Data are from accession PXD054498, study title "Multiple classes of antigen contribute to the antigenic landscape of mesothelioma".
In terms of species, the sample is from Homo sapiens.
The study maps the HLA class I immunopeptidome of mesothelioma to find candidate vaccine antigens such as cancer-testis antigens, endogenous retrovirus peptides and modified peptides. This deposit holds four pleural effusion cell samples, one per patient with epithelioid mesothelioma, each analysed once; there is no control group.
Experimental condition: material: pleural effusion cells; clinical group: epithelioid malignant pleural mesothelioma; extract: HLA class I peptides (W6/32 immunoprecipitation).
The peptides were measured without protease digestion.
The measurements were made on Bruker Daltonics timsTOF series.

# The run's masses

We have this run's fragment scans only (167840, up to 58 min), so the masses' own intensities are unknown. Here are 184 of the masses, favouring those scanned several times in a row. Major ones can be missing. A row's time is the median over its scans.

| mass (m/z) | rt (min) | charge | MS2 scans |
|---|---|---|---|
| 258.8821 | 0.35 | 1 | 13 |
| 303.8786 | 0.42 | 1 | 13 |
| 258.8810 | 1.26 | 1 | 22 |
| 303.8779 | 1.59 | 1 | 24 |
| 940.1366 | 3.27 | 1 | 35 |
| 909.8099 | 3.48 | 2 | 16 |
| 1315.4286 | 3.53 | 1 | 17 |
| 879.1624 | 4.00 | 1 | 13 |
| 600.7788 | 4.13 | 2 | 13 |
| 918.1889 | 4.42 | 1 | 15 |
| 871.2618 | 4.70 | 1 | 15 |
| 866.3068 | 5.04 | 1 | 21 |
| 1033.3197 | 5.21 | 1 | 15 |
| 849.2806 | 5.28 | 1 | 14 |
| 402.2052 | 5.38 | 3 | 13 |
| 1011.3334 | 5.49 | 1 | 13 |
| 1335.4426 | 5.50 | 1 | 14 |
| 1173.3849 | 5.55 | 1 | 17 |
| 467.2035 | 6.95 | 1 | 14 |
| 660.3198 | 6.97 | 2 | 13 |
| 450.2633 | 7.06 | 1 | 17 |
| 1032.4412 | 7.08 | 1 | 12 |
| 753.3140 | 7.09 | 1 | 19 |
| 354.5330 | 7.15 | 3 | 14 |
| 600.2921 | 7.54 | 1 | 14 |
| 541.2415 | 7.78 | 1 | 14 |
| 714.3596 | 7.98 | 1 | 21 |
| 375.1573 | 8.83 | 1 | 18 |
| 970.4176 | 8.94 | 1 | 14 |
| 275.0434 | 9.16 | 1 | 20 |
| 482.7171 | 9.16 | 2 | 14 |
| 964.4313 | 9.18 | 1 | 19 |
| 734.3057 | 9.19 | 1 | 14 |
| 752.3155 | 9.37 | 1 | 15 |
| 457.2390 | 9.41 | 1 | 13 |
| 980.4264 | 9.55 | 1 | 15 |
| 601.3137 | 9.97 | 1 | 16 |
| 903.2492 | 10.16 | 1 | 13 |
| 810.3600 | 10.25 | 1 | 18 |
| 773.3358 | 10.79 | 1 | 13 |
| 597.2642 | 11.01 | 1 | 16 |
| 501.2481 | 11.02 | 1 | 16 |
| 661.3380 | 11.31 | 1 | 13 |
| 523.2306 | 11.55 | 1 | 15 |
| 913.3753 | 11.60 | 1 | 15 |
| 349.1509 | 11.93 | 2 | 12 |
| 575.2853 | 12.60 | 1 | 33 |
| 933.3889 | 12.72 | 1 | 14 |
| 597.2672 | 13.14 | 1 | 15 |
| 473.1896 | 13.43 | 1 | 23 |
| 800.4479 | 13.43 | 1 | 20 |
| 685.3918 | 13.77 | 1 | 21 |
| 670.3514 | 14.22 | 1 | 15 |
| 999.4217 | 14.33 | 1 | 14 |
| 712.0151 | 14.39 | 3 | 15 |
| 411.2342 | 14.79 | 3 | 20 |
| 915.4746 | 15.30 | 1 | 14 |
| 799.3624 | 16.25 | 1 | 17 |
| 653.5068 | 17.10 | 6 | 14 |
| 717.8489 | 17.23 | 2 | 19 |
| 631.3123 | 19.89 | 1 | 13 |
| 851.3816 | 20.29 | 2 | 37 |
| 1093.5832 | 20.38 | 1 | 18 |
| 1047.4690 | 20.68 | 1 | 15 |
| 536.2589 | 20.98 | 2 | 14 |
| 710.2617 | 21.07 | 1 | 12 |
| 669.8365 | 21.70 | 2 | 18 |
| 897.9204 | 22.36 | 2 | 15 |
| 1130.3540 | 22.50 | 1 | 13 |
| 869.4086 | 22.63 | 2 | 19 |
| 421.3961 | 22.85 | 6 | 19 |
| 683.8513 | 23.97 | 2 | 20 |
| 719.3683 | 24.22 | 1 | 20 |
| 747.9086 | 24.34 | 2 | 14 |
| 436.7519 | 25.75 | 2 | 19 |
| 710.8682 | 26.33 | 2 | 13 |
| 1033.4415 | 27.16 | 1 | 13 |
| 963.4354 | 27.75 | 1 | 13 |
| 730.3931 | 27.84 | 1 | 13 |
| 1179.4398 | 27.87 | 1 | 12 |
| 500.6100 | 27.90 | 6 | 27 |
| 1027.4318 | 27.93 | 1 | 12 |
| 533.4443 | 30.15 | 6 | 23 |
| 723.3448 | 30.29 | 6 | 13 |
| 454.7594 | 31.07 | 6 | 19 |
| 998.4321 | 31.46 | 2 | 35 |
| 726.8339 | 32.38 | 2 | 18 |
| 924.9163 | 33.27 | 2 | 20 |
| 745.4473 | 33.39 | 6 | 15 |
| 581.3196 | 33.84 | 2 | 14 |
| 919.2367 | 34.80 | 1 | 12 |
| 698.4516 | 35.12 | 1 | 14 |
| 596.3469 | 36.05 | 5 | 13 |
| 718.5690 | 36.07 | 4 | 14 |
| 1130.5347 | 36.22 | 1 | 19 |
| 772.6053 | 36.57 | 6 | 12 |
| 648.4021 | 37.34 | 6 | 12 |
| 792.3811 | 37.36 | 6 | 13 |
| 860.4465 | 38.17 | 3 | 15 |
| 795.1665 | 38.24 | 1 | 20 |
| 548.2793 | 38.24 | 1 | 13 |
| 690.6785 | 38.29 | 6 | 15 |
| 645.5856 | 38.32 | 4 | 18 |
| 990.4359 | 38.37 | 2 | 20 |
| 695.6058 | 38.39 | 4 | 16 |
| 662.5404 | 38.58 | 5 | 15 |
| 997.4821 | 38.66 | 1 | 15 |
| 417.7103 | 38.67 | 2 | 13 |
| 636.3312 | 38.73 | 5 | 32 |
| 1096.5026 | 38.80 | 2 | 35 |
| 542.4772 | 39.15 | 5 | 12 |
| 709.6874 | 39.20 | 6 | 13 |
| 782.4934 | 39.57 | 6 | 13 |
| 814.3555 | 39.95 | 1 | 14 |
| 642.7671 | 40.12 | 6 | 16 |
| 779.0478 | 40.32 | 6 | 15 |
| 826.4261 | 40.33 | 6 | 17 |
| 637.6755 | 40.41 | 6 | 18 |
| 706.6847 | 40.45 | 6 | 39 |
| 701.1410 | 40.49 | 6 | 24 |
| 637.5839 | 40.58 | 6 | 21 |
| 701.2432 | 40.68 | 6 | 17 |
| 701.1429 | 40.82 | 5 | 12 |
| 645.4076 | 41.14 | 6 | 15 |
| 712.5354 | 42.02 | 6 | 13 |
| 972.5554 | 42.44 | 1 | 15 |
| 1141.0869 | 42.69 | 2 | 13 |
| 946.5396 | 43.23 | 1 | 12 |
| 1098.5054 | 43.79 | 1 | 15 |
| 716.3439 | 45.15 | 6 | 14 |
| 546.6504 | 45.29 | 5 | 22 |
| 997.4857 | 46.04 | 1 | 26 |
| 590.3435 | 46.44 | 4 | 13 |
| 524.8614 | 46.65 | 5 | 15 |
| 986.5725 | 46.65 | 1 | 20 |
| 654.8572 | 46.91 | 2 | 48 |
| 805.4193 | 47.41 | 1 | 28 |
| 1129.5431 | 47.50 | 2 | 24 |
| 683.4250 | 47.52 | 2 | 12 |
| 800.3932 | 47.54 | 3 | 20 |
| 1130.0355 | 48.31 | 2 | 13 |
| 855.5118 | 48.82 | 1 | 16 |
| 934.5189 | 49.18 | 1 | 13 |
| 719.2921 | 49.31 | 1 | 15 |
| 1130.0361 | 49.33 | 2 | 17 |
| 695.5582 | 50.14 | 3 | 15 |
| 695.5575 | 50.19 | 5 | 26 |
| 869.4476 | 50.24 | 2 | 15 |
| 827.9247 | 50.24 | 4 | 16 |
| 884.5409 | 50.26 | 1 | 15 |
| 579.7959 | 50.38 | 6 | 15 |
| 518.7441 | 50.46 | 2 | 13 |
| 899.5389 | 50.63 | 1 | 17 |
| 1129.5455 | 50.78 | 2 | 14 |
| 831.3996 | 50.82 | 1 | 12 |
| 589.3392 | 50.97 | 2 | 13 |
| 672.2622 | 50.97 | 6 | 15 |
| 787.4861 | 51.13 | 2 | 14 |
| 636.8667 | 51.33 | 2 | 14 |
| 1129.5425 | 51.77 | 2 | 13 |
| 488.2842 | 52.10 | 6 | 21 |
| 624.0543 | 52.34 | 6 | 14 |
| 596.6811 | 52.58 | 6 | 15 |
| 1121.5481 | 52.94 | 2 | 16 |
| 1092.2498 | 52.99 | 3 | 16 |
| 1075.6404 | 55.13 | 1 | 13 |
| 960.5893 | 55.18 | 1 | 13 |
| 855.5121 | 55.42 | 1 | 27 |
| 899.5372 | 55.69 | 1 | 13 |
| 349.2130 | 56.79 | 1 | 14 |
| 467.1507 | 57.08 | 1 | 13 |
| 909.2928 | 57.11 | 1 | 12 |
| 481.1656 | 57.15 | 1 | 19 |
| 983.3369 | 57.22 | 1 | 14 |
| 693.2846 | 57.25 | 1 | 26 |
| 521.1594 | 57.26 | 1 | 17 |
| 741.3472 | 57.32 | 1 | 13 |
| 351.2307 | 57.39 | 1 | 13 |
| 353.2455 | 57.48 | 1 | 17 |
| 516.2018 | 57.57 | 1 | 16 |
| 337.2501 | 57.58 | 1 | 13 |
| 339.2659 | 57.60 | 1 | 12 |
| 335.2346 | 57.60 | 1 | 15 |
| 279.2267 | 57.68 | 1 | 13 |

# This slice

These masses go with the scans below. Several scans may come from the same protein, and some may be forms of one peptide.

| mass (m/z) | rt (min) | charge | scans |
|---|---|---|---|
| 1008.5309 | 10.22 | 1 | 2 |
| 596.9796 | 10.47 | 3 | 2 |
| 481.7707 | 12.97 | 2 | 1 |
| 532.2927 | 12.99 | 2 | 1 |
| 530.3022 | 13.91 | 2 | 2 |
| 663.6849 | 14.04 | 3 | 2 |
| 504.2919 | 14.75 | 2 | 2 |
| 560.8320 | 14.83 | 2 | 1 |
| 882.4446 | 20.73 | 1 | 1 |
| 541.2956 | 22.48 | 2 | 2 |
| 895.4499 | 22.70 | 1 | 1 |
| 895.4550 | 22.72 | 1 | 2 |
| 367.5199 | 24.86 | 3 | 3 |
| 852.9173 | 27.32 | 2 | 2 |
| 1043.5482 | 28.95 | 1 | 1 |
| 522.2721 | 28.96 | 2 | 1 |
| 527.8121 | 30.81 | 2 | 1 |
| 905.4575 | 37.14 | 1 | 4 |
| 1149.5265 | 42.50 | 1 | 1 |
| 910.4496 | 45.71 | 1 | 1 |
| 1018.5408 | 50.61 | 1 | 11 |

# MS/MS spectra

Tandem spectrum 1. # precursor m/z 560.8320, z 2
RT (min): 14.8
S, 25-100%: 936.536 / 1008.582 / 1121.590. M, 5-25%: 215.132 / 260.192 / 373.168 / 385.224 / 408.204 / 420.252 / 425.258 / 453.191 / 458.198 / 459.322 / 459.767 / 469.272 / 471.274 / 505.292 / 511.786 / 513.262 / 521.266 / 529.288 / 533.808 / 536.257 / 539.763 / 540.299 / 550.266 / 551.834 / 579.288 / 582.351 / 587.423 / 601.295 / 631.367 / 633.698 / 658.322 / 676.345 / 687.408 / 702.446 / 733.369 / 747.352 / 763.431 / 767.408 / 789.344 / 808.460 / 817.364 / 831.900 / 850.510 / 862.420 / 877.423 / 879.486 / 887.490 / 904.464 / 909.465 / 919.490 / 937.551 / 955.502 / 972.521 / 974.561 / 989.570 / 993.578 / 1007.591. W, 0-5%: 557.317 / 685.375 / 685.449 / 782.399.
Assigned peaks: 260.192 -> y2+ +LK, 459.322 -> y4+ +AK, 587.423 -> y5+ +K, 702.446 -> y6+ +D, 425.258 -> y7++ +F, 936.536 -> y8+ +S, 1007.591 -> y9+ +A, 733.369 -> b7+, 974.561 -> b9+ +KL, 919.490 -> y8-NH3+, 459.767 -> y8-H2O++, 989.570 -> y9-H2O+, 551.834 -> precursor-H2O++, 937.551 -> y8+ isotope
Ranking: {"IASFDKAKLK": "99%"}
From: Thymosin beta-10 (TMSB10, P63313)

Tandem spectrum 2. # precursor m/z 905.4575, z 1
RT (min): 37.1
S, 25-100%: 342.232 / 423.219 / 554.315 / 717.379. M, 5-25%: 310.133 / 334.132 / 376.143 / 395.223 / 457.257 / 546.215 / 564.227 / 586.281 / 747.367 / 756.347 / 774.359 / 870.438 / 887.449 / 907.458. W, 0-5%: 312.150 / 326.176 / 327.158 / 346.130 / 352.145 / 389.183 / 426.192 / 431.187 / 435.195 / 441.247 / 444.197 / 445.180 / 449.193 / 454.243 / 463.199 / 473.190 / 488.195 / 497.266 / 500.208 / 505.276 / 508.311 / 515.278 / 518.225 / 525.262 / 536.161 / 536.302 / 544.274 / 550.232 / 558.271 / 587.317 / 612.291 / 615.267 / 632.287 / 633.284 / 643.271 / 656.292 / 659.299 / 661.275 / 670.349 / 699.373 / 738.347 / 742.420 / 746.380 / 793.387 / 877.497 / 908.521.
Assigned peaks: 342.232 -> y3+ +PIL, 457.257 -> y4+ +D, 554.315 -> y5+ +P, 717.379 -> y6+ +Y, 352.145 -> b3+ +TSY, 449.193 -> b4+ +P, 564.227 -> b5+ +D, 661.275 -> b6+ +P, 774.359 -> b7+ +I, 536.302 -> y5-H2O+, 699.373 -> y6-H2O+, 431.187 -> b4-H2O+, 546.215 -> b5-H2O+, 643.271 -> b6-H2O+, 756.347 -> b7-H2O+, 633.284 -> a6+, 887.449 -> precursor-H2O+, 310.133 -> internal PDP, 376.143 -> internal YPD, 423.219 -> internal PDPI, 473.190 -> internal YPDP
Ranking: {"TSYPDPIL": "99%"}
From: Tumor necrosis factor ligand superfamily member 10 (TNFSF10, P50591)

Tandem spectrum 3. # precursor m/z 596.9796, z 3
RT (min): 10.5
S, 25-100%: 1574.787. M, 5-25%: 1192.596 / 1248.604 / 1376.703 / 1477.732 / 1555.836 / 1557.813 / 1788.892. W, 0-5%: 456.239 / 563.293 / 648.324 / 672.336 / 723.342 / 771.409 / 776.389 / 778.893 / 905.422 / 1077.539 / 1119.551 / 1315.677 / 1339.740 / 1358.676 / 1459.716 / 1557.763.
Assigned peaks: 648.324 -> y5+, 776.389 -> y6+ +Q, 905.422 -> y7+ +E, 1119.551 -> y9+ +TI, 1248.604 -> y10+ +E, 1477.732 -> y12+ +TK, 1574.787 -> y13+ +P, 563.293 -> y14+++ +L, 771.409 -> b7+, 1358.676 -> y11-H2O+, 1459.716 -> y12-H2O+, 1557.763 -> y13-NH3+, 778.893 -> y13-H2O++, 1788.892 -> precursor+, 456.239 -> internal PTKE
Ranking: {"TLPTKETIEQEKRSE": "99%"}
From: Thymosin beta-10 (TMSB10, P63313)

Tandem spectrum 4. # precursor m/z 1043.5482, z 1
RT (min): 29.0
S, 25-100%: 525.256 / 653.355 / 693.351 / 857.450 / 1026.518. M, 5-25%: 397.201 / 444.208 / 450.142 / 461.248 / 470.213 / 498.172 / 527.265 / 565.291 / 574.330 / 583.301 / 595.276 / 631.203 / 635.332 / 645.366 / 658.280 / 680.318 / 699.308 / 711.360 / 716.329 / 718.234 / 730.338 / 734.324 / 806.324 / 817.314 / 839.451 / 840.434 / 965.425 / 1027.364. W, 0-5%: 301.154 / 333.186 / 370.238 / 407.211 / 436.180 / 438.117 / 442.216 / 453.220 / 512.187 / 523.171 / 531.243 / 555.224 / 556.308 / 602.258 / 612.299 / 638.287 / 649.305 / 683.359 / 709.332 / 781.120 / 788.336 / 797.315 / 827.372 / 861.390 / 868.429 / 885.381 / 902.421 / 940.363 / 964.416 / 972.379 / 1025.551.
Assigned peaks: 333.186 -> y2+ +KW, 461.248 -> y3+ +Q, 574.330 -> y4+ +L, 645.366 -> y5+ +A, 857.450 -> y7+ +PD, 470.213 -> b5+, 583.301 -> b6+ +L, 711.360 -> b7+ +Q, 839.451 -> b8+ +K, 840.434 -> y7-NH3+, 565.291 -> b6-H2O+, 693.351 -> b7-H2O+, 683.359 -> a7+, 1025.551 -> precursor-H2O+, 1026.518 -> precursor-NH3+, 370.238 -> internal LQK, 397.201 -> internal PDAL, 525.256 -> internal PDALQ, 653.355 -> internal PDALQK
Ranking: {"SVPDALQKW": "99%"}
From: Stromal interaction molecule 2 (STIM2, Q9P246)

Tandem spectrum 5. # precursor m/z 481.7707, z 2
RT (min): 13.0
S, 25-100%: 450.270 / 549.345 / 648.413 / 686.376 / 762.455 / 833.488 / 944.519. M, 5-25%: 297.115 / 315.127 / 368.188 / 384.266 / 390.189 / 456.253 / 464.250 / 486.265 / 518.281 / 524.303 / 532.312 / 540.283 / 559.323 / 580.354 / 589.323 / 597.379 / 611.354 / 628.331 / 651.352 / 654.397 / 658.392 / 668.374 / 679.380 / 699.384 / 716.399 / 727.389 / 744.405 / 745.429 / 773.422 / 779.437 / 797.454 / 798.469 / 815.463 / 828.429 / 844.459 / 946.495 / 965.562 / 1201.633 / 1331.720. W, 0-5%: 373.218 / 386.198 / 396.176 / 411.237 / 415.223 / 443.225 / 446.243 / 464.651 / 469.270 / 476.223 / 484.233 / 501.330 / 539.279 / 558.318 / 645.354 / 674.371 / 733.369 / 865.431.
Assigned peaks: 549.345 -> y4+, 648.413 -> y5+ +V, 762.455 -> y6+ +N, 833.488 -> y7+ +A, 315.127 -> b3+ +EAN, 797.454 -> b7+, 745.429 -> y6-NH3+, 373.218 -> y6-NH3++, 297.115 -> b3-H2O+, 651.352 -> b6-H2O+, 779.437 -> b7-H2O+, 384.266 -> internal VRK, 798.469 -> b7+ isotope
Ranking: {"EANVVRKF": "99%"}
From: Sulfhydryl oxidase 1 (QSOX1, O00391)

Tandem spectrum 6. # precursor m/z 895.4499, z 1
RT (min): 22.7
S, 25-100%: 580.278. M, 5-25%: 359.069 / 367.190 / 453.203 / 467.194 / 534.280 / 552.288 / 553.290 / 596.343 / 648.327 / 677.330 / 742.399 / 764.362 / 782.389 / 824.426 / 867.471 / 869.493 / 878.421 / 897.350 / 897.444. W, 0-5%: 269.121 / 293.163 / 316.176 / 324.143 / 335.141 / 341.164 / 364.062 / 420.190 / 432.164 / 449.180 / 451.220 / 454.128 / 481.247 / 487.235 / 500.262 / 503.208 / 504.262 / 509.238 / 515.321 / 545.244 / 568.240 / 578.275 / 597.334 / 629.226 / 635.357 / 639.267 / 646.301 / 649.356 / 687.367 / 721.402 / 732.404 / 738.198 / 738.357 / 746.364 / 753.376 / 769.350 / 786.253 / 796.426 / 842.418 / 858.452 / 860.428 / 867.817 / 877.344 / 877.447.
Assigned peaks: 687.367 -> y7+, 824.426 -> y8+ +H, 467.194 -> b5+, 580.278 -> b6+ +L, 677.330 -> b7+ +P, 764.362 -> b8+ +S, 449.180 -> b5-H2O+, 552.288 -> a6+, 877.447 -> precursor-H2O+, 878.421 -> precursor-NH3+
Ranking: {"AHNSGLPSL": "98%"}
From: Stromal interaction molecule 2 (STIM2, Q9P246)

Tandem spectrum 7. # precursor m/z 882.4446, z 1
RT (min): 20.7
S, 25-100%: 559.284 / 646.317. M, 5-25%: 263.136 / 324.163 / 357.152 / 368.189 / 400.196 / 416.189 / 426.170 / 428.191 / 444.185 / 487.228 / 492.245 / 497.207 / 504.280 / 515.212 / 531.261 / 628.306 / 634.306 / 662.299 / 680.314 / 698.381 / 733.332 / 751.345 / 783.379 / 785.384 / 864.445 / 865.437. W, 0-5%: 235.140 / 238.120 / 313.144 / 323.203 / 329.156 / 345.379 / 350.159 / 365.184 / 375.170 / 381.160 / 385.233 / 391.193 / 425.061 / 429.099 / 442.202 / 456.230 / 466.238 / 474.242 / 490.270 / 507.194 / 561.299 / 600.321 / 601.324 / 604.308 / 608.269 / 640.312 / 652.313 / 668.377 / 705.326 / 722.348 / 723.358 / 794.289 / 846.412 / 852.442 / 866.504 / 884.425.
Assigned peaks: 391.193 -> y4+, 559.284 -> y6+ +PA, 646.317 -> y7+ +S, 783.379 -> y8+ +H, 324.163 -> b3+ +VHS, 492.245 -> b5+ +PA, 680.314 -> b7+ +GM, 751.345 -> b8+ +A, 628.306 -> y7-H2O+, 474.242 -> b5-H2O+, 531.261 -> b6-H2O+, 662.299 -> b7-H2O+, 733.332 -> b8-H2O+, 652.313 -> a7+, 723.358 -> a8+, 864.445 -> precursor-H2O+, 313.144 -> internal SPAG, 357.152 -> internal PAGM, 428.191 -> internal PAGMA
Ranking: {"VHSPAGMAL": "99%"}
From: Protein SLC31A2 (SLC31A2, O15432)

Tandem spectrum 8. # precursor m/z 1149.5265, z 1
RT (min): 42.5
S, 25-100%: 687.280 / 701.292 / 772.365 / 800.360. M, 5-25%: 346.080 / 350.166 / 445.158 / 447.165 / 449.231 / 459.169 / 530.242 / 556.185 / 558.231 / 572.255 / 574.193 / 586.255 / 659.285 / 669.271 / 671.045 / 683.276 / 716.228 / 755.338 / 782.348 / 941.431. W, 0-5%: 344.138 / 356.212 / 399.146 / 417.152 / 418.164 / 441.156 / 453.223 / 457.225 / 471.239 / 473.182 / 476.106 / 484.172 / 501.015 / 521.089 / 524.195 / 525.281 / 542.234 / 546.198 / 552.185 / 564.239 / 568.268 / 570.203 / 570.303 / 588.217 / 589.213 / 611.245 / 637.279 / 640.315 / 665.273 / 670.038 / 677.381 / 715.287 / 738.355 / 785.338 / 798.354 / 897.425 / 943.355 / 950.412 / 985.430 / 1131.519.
Assigned peaks: 350.166 -> y3+ +PSF, 449.231 -> y4+ +V, 356.212 -> b3+ +EII, 471.239 -> b4+ +D, 586.255 -> b5+ +D, 701.292 -> b6+ +D, 800.360 -> b7+ +V, 897.425 -> b8+ +P, 568.268 -> b5-H2O+, 683.276 -> b6-H2O+, 782.348 -> b7-H2O+, 772.365 -> a7+, 1131.519 -> precursor-H2O+, 344.138 -> internal IDD, 346.080 -> internal DDD, 457.225 -> internal IIDD, 459.169 -> internal IDDD
Ranking: {"EIIDDDVPSF": "99%"}
From: Beta-crystallin B2 (CRYBB2, P43320)

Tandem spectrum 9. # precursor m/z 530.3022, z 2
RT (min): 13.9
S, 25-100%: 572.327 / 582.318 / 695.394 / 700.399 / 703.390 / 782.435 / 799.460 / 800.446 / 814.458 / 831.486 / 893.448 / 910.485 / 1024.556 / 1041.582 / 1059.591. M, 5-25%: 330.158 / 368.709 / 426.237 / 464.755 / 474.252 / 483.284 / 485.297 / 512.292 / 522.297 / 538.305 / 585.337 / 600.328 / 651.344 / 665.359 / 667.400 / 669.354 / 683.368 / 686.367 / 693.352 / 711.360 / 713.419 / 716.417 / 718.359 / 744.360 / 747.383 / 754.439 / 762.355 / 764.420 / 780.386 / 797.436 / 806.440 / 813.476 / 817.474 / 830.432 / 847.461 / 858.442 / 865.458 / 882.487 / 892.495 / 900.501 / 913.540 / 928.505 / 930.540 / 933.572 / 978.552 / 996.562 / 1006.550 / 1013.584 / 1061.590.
Assigned peaks: 703.390 -> y6+, 831.486 -> y7+ +K, 930.540 -> y8+ +V, 485.297 -> b4+, 600.328 -> b5+ +D, 713.419 -> b6+ +L, 800.446 -> b7+ +S, 928.505 -> b8+ +Q, 464.755 -> b8++, 330.158 -> y3-NH3+, 686.367 -> y6-NH3+, 813.476 -> y7-H2O+, 814.458 -> y7-NH3+, 913.540 -> y8-NH3+, 582.318 -> b5-H2O+, 695.394 -> b6-H2O+, 782.435 -> b7-H2O+, 910.485 -> b8-H2O+, 572.327 -> a5+, 900.501 -> a8+, 1059.591 -> precursor+
Ranking: {"EVKKDLSQL": "99%"}
From: Cell division cycle and apoptosis regulator protein 1 (CCAR1, Q8IX12)

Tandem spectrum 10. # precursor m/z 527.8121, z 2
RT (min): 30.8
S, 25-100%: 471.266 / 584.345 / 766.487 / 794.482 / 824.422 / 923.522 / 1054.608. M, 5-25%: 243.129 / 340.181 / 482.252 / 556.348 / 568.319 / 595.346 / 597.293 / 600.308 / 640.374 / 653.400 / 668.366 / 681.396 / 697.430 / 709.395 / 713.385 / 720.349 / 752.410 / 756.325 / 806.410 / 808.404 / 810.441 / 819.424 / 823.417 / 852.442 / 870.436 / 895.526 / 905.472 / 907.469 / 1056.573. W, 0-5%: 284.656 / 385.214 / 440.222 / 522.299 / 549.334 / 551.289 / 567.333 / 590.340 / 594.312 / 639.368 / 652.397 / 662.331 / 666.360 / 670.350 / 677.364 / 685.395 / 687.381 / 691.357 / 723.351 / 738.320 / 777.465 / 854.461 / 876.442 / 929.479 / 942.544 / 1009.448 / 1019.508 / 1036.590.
Assigned peaks: 600.308 -> y5+, 584.345 -> b5+, 697.430 -> b6+ +L, 794.482 -> b7+ +P, 923.522 -> b8+ +E, 243.129 -> y2-H2O+, 340.181 -> y3-H2O+, 752.410 -> y7-H2O+, 777.465 -> b7-NH3+, 556.348 -> a5+, 766.487 -> a7+, 895.526 -> a8+, 1054.608 -> precursor+
Ranking: {"RKLGELPEI": "85%"}

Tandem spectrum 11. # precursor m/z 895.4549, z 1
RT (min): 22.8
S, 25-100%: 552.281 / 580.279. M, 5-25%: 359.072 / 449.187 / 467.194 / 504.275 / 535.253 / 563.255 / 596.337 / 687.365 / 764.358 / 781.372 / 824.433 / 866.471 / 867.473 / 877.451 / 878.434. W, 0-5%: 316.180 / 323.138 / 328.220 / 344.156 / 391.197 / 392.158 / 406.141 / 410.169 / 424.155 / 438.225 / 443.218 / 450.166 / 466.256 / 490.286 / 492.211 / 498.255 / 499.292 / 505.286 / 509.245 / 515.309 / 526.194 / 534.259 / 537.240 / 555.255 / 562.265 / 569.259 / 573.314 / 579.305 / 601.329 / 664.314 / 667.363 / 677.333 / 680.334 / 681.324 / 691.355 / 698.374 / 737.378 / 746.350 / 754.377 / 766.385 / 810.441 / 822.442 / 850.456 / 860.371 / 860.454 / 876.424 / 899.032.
Same precursor as scan 6 and at about the same time. Recurring here: scan 6's b5+, b6+, b7+, b8+, y7+ and y8+.
Assigned peaks: 316.180 -> y3+ +PSL, 573.314 -> y6+ +SGL, 687.365 -> y7+ +N, 824.433 -> y8+ +H, 323.138 -> b3+ +AHN, 410.169 -> b4+ +S, 467.194 -> b5+ +G, 580.279 -> b6+ +L, 677.333 -> b7+ +P, 764.358 -> b8+ +S, 392.158 -> b4-H2O+, 449.187 -> b5-H2O+, 450.166 -> b5-NH3+, 562.265 -> b6-H2O+, 563.255 -> b6-NH3+, 746.350 -> b8-H2O+, 552.281 -> a6+, 877.451 -> precursor-H2O+, 878.434 -> precursor-NH3+
Ranking: {"AHNSGLPSL": "99%"}
From: Stromal interaction molecule 2 (STIM2, Q9P246)

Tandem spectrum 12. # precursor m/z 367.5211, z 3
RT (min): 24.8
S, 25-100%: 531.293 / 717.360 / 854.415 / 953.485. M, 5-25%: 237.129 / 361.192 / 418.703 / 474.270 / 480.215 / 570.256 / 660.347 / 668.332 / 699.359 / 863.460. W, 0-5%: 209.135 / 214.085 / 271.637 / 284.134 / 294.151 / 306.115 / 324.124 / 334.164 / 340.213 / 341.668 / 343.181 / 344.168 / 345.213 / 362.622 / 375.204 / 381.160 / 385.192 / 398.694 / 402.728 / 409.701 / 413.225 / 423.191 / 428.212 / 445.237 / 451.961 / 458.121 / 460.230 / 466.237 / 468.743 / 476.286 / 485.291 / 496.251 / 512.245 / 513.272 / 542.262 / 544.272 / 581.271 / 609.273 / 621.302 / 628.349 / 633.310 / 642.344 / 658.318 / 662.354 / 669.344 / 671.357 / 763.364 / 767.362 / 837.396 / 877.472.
Assigned peaks: 361.192 -> y2+ +RW, 474.270 -> y3+ +L, 531.293 -> y4+ +G, 660.347 -> y5+ +E, 717.360 -> y6+ +G, 854.415 -> y7+ +H, 953.485 -> y8+ +V, 570.256 -> b5+, 343.181 -> y2-H2O+, 344.168 -> y2-NH3+, 642.344 -> y5-H2O+, 699.359 -> y6-H2O+, 837.396 -> y7-NH3+, 418.703 -> y7-H2O++, 468.743 -> y8-NH3++, 609.273 -> b6-H2O+, 542.262 -> a5+, 209.135 -> internal VH-CO, 237.129 -> internal VH, 294.151 -> internal VHG, 306.115 -> internal HGE-H2O, 324.124 -> internal HGE, 423.191 -> internal VHGE
Ranking: {"FVHGEGLRW": "99%"}
From: Translocator protein (TSPO, P30536)

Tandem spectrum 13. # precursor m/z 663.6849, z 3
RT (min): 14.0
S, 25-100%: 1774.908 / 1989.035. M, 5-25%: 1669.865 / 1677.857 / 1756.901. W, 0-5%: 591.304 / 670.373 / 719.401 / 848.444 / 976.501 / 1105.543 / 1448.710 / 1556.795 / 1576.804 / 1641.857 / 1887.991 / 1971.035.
Relative to scan 3, this peptide measures about 200.12 Da heavier. Shifted by that mass: that scan's y5+ to 848.444 (y7+ here), y6+ to 976.501 (y8+ here), y7+ to 1105.543 (y9+ here), y10+ to 1448.710 (y12+ here), y12+ to 1677.857 (y14+ here).
Assigned peaks: 591.304 -> y5+, 719.401 -> y6+ +K, 848.444 -> y7+ +E, 976.501 -> y8+ +Q, 1105.543 -> y9+ +E, 1448.710 -> y12+ +ETI, 1576.804 -> y13+ +K, 1677.857 -> y14+ +T, 1774.908 -> y15+ +P, 1887.991 -> y16+ +L, 670.373 -> b6+, 1641.857 -> b14+, 1756.901 -> y15-H2O+, 1989.035 -> precursor+
Ranking: {"TLPTKETIEQEKRSEIS": "99%"}
From: Thymosin beta-10 (TMSB10, P63313)

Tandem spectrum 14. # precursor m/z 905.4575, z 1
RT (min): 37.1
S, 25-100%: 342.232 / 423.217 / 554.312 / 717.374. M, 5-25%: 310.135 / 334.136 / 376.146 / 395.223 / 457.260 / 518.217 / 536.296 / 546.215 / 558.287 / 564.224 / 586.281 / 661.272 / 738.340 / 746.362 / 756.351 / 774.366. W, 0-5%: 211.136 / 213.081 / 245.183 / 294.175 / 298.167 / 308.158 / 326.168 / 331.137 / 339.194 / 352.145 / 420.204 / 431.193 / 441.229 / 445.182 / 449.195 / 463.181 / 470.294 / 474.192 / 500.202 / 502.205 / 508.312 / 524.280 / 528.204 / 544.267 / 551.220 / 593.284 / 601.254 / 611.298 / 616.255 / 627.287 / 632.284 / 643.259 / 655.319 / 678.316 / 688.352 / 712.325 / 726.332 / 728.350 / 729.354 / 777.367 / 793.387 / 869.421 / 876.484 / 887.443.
The same precursor as scan 2 and at about the same time. Shared peaks include scan 2's b4+, b5+, b6+, b7+, y3+, y4+, y5+ and y6+.
Assigned peaks: 245.183 -> y2+ +IL, 342.232 -> y3+ +P, 457.260 -> y4+ +D, 554.312 -> y5+ +P, 717.374 -> y6+ +Y, 352.145 -> b3+ +TSY, 449.195 -> b4+ +P, 564.224 -> b5+ +D, 661.272 -> b6+ +P, 774.366 -> b7+ +I, 536.296 -> y5-H2O+, 431.193 -> b4-H2O+, 546.215 -> b5-H2O+, 643.259 -> b6-H2O+, 756.351 -> b7-H2O+, 746.362 -> a7+, 887.443 -> precursor-H2O+, 213.081 -> internal PD, 310.135 -> internal PDP, 326.168 -> internal DPI, 376.146 -> internal YPD, 423.217 -> internal PDPI, 463.181 -> internal SYPD
Ranking: {"TSYPDPIL": "99%"}
From: Tumor necrosis factor ligand superfamily member 10 (TNFSF10, P50591)

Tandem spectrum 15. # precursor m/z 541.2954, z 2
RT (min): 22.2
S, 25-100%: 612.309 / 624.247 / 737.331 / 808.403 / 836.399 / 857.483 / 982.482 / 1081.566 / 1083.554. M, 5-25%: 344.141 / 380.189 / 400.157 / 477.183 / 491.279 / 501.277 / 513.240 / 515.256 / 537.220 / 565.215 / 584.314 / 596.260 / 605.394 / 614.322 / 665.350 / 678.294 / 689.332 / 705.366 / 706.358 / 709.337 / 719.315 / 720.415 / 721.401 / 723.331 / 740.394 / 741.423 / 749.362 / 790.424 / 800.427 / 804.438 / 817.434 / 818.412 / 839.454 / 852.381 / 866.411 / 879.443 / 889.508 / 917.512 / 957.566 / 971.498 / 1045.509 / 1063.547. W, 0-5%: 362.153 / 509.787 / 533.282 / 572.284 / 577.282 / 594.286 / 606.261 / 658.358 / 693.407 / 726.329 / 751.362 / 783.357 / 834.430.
Assigned peaks: 605.394 -> y5+, 720.415 -> y6+ +D, 857.483 -> y7+ +H, 362.153 -> b3+ +SHH, 477.183 -> b4+ +D, 624.247 -> b5+ +F, 737.331 -> b6+ +L, 836.399 -> b7+ +V, 344.141 -> b3-H2O+, 719.315 -> b6-H2O+, 596.260 -> a5+, 709.337 -> a6+, 808.403 -> a7+, 1081.566 -> precursor+, 400.157 -> internal HDF, 513.240 -> internal HDFL, 537.220 -> internal HHDF
Ranking: {"SHHDFLVKV": "90%"}
From: Armadillo repeat-containing X-linked protein 3 (ARMCX3, Q9UH62)

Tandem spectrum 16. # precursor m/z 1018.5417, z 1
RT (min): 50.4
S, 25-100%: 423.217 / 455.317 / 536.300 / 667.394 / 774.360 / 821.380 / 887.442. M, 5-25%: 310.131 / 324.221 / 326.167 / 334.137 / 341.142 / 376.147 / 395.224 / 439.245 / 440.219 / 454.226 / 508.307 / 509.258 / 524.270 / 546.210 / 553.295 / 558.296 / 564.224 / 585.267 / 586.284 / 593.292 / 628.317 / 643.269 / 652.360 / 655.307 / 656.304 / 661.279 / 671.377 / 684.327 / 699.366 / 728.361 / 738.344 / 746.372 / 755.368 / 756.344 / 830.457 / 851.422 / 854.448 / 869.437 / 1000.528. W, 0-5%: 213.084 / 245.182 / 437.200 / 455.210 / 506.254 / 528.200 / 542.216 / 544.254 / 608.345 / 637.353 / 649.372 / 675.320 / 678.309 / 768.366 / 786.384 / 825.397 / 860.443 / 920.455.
Compared with scan 2, this peptide measures about 113.08 Da heavier. Recurring here: scan 2's b5+, b6+ and b7+. Shifted by that mass: scan 2's y3+ to 455.317 (y4+ here), y5+ to 667.394 (y6+ here), y6+ to 830.457 (y7+ here).
Assigned peaks: 245.182 -> y2+ +LL, 455.317 -> y4+ +PI, 667.394 -> y6+ +PD, 830.457 -> y7+ +Y, 564.224 -> b5+, 661.279 -> b6+ +P, 774.360 -> b7+ +I, 887.442 -> b8+ +L, 546.210 -> b5-H2O+, 643.269 -> b6-H2O+, 756.344 -> b7-H2O+, 869.437 -> b8-H2O+, 746.372 -> a7+, 1000.528 -> precursor-H2O+, 310.131 -> internal PDP, 324.221 -> internal PIL, 326.167 -> internal DPI, 376.147 -> internal YPD, 423.217 -> internal PDPI, 439.245 -> internal DPIL, 536.300 -> internal PDPIL
Ranking: {"TSYPDPILL": "99%"}
From: Tumor necrosis factor ligand superfamily member 10 (TNFSF10, P50591)

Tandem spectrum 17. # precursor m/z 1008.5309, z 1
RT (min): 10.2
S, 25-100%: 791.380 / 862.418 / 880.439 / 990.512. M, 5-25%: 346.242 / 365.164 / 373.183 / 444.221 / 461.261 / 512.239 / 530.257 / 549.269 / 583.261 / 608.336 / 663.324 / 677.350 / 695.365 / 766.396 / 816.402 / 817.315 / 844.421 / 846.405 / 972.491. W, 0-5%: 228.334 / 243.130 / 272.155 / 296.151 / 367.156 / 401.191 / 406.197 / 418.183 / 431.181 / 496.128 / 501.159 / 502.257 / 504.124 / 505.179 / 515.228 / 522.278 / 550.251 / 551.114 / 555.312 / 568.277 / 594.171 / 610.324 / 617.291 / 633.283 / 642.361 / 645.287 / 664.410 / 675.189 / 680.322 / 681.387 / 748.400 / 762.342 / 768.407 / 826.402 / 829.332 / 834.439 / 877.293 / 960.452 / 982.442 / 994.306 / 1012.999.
Assigned peaks: 346.242 -> y3+ +KAK, 461.261 -> y4+ +D, 608.336 -> y5+ +F, 695.365 -> y6+ +S, 766.396 -> y7+ +A, 243.130 -> b2+ +EI, 401.191 -> b4+ +AS, 791.380 -> b7+ +FDK, 862.418 -> b8+ +A, 677.350 -> y6-H2O+, 748.400 -> y7-H2O+, 530.257 -> b5-H2O+, 645.287 -> b6-H2O+, 844.421 -> b8-H2O+, 990.512 -> precursor-H2O+, 272.155 -> internal IAS
Ranking: {"EIASFDKAK": "99%"}
From: Thymosin beta-10 (TMSB10, P63313)

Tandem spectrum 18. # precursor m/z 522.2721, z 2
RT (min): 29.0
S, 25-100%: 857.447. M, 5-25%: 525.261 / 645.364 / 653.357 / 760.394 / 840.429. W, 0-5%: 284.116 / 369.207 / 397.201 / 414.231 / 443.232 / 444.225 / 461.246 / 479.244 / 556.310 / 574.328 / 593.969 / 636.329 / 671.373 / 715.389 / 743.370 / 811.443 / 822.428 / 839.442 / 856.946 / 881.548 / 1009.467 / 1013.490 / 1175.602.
The same neutral mass as scan 4, at another charge and at about the same time. The peaks in common include scan 4's b8+, y3+, y4+, y5+ and y7+.
Assigned peaks: 461.246 -> y3+ +QKW, 574.328 -> y4+ +L, 645.364 -> y5+ +A, 760.394 -> y6+ +D, 857.447 -> y7+ +P, 839.442 -> b8+, 443.232 -> y3-H2O+, 444.225 -> y3-NH3+, 556.310 -> y4-H2O+, 743.370 -> y6-NH3+, 840.429 -> y7-NH3+, 822.428 -> b8-NH3+, 284.116 -> internal PDA, 397.201 -> internal PDAL, 525.261 -> internal PDALQ, 653.357 -> internal PDALQK
Ranking: {"SVPDALQKW": "99%"}
From: Stromal interaction molecule 2 (STIM2, Q9P246)

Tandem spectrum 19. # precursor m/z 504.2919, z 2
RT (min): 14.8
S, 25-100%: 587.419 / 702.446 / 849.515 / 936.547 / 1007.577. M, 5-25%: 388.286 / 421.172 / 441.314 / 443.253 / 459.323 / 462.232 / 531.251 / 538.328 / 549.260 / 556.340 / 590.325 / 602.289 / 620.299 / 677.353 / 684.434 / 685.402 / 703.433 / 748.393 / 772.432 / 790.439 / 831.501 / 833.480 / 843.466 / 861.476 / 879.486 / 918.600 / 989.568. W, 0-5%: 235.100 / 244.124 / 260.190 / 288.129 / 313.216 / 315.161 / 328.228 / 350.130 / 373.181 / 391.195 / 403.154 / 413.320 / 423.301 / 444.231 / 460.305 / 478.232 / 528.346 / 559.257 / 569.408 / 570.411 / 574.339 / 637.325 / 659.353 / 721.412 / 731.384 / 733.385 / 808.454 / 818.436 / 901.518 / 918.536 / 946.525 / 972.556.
Against scan 1, this peptide measures about 113.08 Da lighter. Recurring here: that scan's y2+, y4+, y5+, y6+ and y8+. Moved by the same mass: scan 1's b7+ to 620.299 (b6+ here), b9+ to 861.476 (b8+ here).
Assigned peaks: 260.190 -> y2+ +LK, 388.286 -> y3+ +K, 459.323 -> y4+ +A, 587.419 -> y5+ +K, 702.446 -> y6+ +D, 849.515 -> y7+ +F, 936.547 -> y8+ +S, 421.172 -> b4+, 549.260 -> b5+ +K, 620.299 -> b6+ +A, 748.393 -> b7+ +K, 861.476 -> b8+ +L, 441.314 -> y4-H2O+, 684.434 -> y6-H2O+, 831.501 -> y7-H2O+, 918.536 -> y8-H2O+, 288.129 -> b3-H2O+, 403.154 -> b4-H2O+, 531.251 -> b5-H2O+, 602.289 -> b6-H2O+, 843.466 -> b8-H2O+, 833.480 -> a8+, 1007.577 -> precursor+, 244.124 -> internal DK, 313.216 -> internal AKL, 315.161 -> internal DKA, 328.228 -> internal KAK, 350.130 -> internal SFD, 391.195 -> internal FDK, 443.253 -> internal DKAK, 462.232 -> internal FDKA, 478.232 -> internal SFDK
Ranking: {"ASFDKAKLK": "99%"}
From: Thymosin beta-10 (TMSB10, P63313)

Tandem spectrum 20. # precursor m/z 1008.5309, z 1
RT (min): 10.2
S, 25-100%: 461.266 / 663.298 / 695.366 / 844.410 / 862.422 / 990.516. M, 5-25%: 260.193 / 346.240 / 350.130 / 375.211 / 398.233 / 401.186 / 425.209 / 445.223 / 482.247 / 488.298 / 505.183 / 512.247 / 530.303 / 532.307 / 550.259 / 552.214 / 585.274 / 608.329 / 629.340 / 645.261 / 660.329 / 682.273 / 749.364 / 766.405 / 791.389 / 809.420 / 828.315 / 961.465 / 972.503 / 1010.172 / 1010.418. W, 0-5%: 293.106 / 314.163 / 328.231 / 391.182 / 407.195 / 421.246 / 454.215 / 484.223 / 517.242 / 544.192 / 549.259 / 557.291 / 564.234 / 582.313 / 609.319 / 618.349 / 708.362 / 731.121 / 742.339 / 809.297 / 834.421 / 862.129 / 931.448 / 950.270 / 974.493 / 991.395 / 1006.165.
The same precursor as scan 17 and at about the same time. Recurring here: scan 17's b7+, b8+, y3+, y4+, y5+, y6+ and y7+.
Assigned peaks: 346.240 -> y3+ +KAK, 461.266 -> y4+ +D, 608.329 -> y5+ +F, 695.366 -> y6+ +S, 766.405 -> y7+ +A, 314.163 -> b3+ +EIA, 663.298 -> b6+ +SFD, 791.389 -> b7+ +K, 862.422 -> b8+ +A, 328.231 -> y3-H2O+, 749.364 -> y7-NH3+, 844.410 -> b8-H2O+, 834.421 -> a8+, 990.516 -> precursor-H2O+, 350.130 -> internal SFD
Ranking: {"EIASFDKAK": "99%"}
From: Thymosin beta-10 (TMSB10, P63313)

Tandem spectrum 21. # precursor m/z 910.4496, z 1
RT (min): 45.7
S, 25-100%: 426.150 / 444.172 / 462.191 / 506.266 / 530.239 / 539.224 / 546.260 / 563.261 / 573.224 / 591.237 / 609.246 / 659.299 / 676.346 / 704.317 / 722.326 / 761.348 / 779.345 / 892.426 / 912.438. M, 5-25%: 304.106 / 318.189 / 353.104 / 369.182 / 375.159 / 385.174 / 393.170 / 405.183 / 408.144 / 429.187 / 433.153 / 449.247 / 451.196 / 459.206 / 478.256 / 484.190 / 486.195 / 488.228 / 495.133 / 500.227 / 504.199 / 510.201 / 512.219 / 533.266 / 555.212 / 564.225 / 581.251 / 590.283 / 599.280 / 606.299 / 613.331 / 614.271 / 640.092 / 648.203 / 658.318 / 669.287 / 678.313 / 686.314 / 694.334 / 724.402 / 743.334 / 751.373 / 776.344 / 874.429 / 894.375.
Assigned peaks: 405.183 -> y4+, 676.346 -> y7+ +LTG, 449.247 -> b4+, 506.266 -> b5+ +G, 563.261 -> b6+ +G, 678.313 -> b7+ +D, 779.345 -> b8+ +T, 658.318 -> y7-H2O+, 488.228 -> b5-H2O+, 761.348 -> b8-H2O+, 478.256 -> a5+, 892.426 -> precursor-H2O+
Ranking: {"AYLTGGDTI": "65%", "SLFTGDTLG": "20%", "SFLGTSGEL": "10%"}
Different peptides fit this precursor.
From: Galactoside alpha-(1,2)-fucosyltransferase 2 (FUT2, Q10981), if the peptide is right

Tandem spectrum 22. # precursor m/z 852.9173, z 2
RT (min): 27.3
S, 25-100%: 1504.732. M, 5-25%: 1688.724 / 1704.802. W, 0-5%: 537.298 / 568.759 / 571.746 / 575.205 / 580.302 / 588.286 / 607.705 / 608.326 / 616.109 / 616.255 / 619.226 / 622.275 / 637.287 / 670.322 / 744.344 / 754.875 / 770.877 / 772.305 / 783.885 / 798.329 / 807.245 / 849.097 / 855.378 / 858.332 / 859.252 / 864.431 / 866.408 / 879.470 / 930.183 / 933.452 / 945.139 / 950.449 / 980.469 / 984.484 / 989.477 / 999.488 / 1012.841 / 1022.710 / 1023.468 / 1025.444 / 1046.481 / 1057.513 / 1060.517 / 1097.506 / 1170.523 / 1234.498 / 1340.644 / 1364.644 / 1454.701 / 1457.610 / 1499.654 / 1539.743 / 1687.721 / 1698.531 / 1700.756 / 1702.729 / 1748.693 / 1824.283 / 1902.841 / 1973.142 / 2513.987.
Assigned peaks: 537.298 -> y5+, 608.326 -> y6+ +A, 1504.732 -> y14+, 1097.506 -> b10+, 1539.743 -> b15+, 744.344 -> y14-NH3++
Ranking: {"SLPGEQEQEVAGSKVF": "90%"}
From: Neurogenic locus notch homolog protein 2 (NOTCH2, Q04721)

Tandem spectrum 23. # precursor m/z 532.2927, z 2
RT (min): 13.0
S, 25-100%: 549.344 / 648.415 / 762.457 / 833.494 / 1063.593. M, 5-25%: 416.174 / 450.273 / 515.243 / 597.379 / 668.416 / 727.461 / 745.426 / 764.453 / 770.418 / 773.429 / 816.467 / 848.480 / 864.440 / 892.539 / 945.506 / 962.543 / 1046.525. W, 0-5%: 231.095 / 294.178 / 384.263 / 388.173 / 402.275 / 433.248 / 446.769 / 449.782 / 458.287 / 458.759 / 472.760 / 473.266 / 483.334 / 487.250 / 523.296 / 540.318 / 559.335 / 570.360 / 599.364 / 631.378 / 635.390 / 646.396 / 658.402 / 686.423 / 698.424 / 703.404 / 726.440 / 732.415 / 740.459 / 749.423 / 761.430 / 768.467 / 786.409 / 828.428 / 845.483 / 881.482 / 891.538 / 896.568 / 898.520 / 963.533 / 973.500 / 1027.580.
Compared with scan 5, this peptide measures about 101.04 Da heavier. The peaks in common include that scan's y4+, y5+, y6+ and y7+. Shifted by that mass: that scan's b3+ to 416.174 (b4+ here).
Assigned peaks: 294.178 -> y2+ +KF, 450.273 -> y3+ +R, 549.344 -> y4+ +V, 648.415 -> y5+ +V, 762.457 -> y6+ +N, 833.494 -> y7+ +A, 962.543 -> y8+ +E, 231.095 -> b2+ +TE, 416.174 -> b4+ +AN, 515.243 -> b5+ +V, 770.418 -> b7+ +VR, 898.520 -> b8+ +K, 433.248 -> y3-NH3+, 631.378 -> y5-NH3+, 745.426 -> y6-NH3+, 816.467 -> y7-NH3+, 945.506 -> y8-NH3+, 472.760 -> y8-H2O++, 473.266 -> y8-NH3++, 881.482 -> b8-NH3+, 487.250 -> a5+, 523.296 -> precursor-H2O++, 1063.593 -> precursor+, 384.263 -> internal VRK, 483.334 -> internal VVRK, 963.533 -> y8+ isotope
Ranking: {"TEANVVRKF": "99%"}
From: Sulfhydryl oxidase 1 (QSOX1, O00391)

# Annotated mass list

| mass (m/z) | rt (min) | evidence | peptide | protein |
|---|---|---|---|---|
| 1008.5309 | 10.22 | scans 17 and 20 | EIASFDKAK | TMSB10 |
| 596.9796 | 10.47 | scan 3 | TLPTKETIEQEKRSE | TMSB10 |
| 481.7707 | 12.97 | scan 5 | EANVVRKF | QSOX1 |
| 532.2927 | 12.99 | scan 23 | TEANVVRKF | QSOX1 |
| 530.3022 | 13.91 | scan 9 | EVKKDLSQL | CCAR1 |
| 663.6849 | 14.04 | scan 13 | TLPTKETIEQEKRSEIS | TMSB10 |
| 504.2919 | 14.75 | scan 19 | ASFDKAKLK | TMSB10 |
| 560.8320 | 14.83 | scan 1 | IASFDKAKLK | TMSB10 |
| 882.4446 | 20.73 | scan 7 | VHSPAGMAL | SLC31A2 |
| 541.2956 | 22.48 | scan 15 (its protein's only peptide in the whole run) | SHHDFLVKV | ARMCX3 (rests on one peptide) |
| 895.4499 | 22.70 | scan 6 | AHNSGLPSL | STIM2 |
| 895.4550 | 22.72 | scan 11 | AHNSGLPSL | STIM2 |
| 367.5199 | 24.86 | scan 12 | FVHGEGLRW | TSPO |
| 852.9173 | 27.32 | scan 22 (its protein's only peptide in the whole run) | SLPGEQEQEVAGSKVF | NOTCH2 (rests on one peptide) |
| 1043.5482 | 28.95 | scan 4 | SVPDALQKW | STIM2 |
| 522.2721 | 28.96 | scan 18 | SVPDALQKW | STIM2 |
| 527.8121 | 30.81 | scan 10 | RKLGELPEI | - |
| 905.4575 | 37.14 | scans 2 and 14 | TSYPDPIL | TNFSF10 |
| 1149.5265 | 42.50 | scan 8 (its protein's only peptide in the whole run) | EIIDDDVPSF | CRYBB2 (rests on one peptide) |
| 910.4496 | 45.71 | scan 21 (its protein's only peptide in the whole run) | AYLTGGDTI (uncertain) | FUT2, if the peptide is right (rests on one peptide) |
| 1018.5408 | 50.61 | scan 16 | TSYPDPILL | TNFSF10 |

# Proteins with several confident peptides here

- Scans 1, 3, 13, 17, 19 and 20: 5 peptides of Thymosin beta-10 (TMSB10, P63313). These scans cover residues 9-19 and 28-44 of its 44 residues.
- Scans 2, 14 and 16: 2 peptides of Tumor necrosis factor ligand superfamily member 10 (TNFSF10, P50591). These scans cover residues 214-222 of its 281 residues.
- Scans 4, 6, 11 and 18: 2 peptides of Stromal interaction molecule 2 (STIM2, Q9P246). These scans cover residues 346-354 and 446-454 of its 746 residues.
- Scans 5 and 23: 2 peptides of Sulfhydryl oxidase 1 (QSOX1, O00391). These scans cover residues 221-229 of its 747 residues.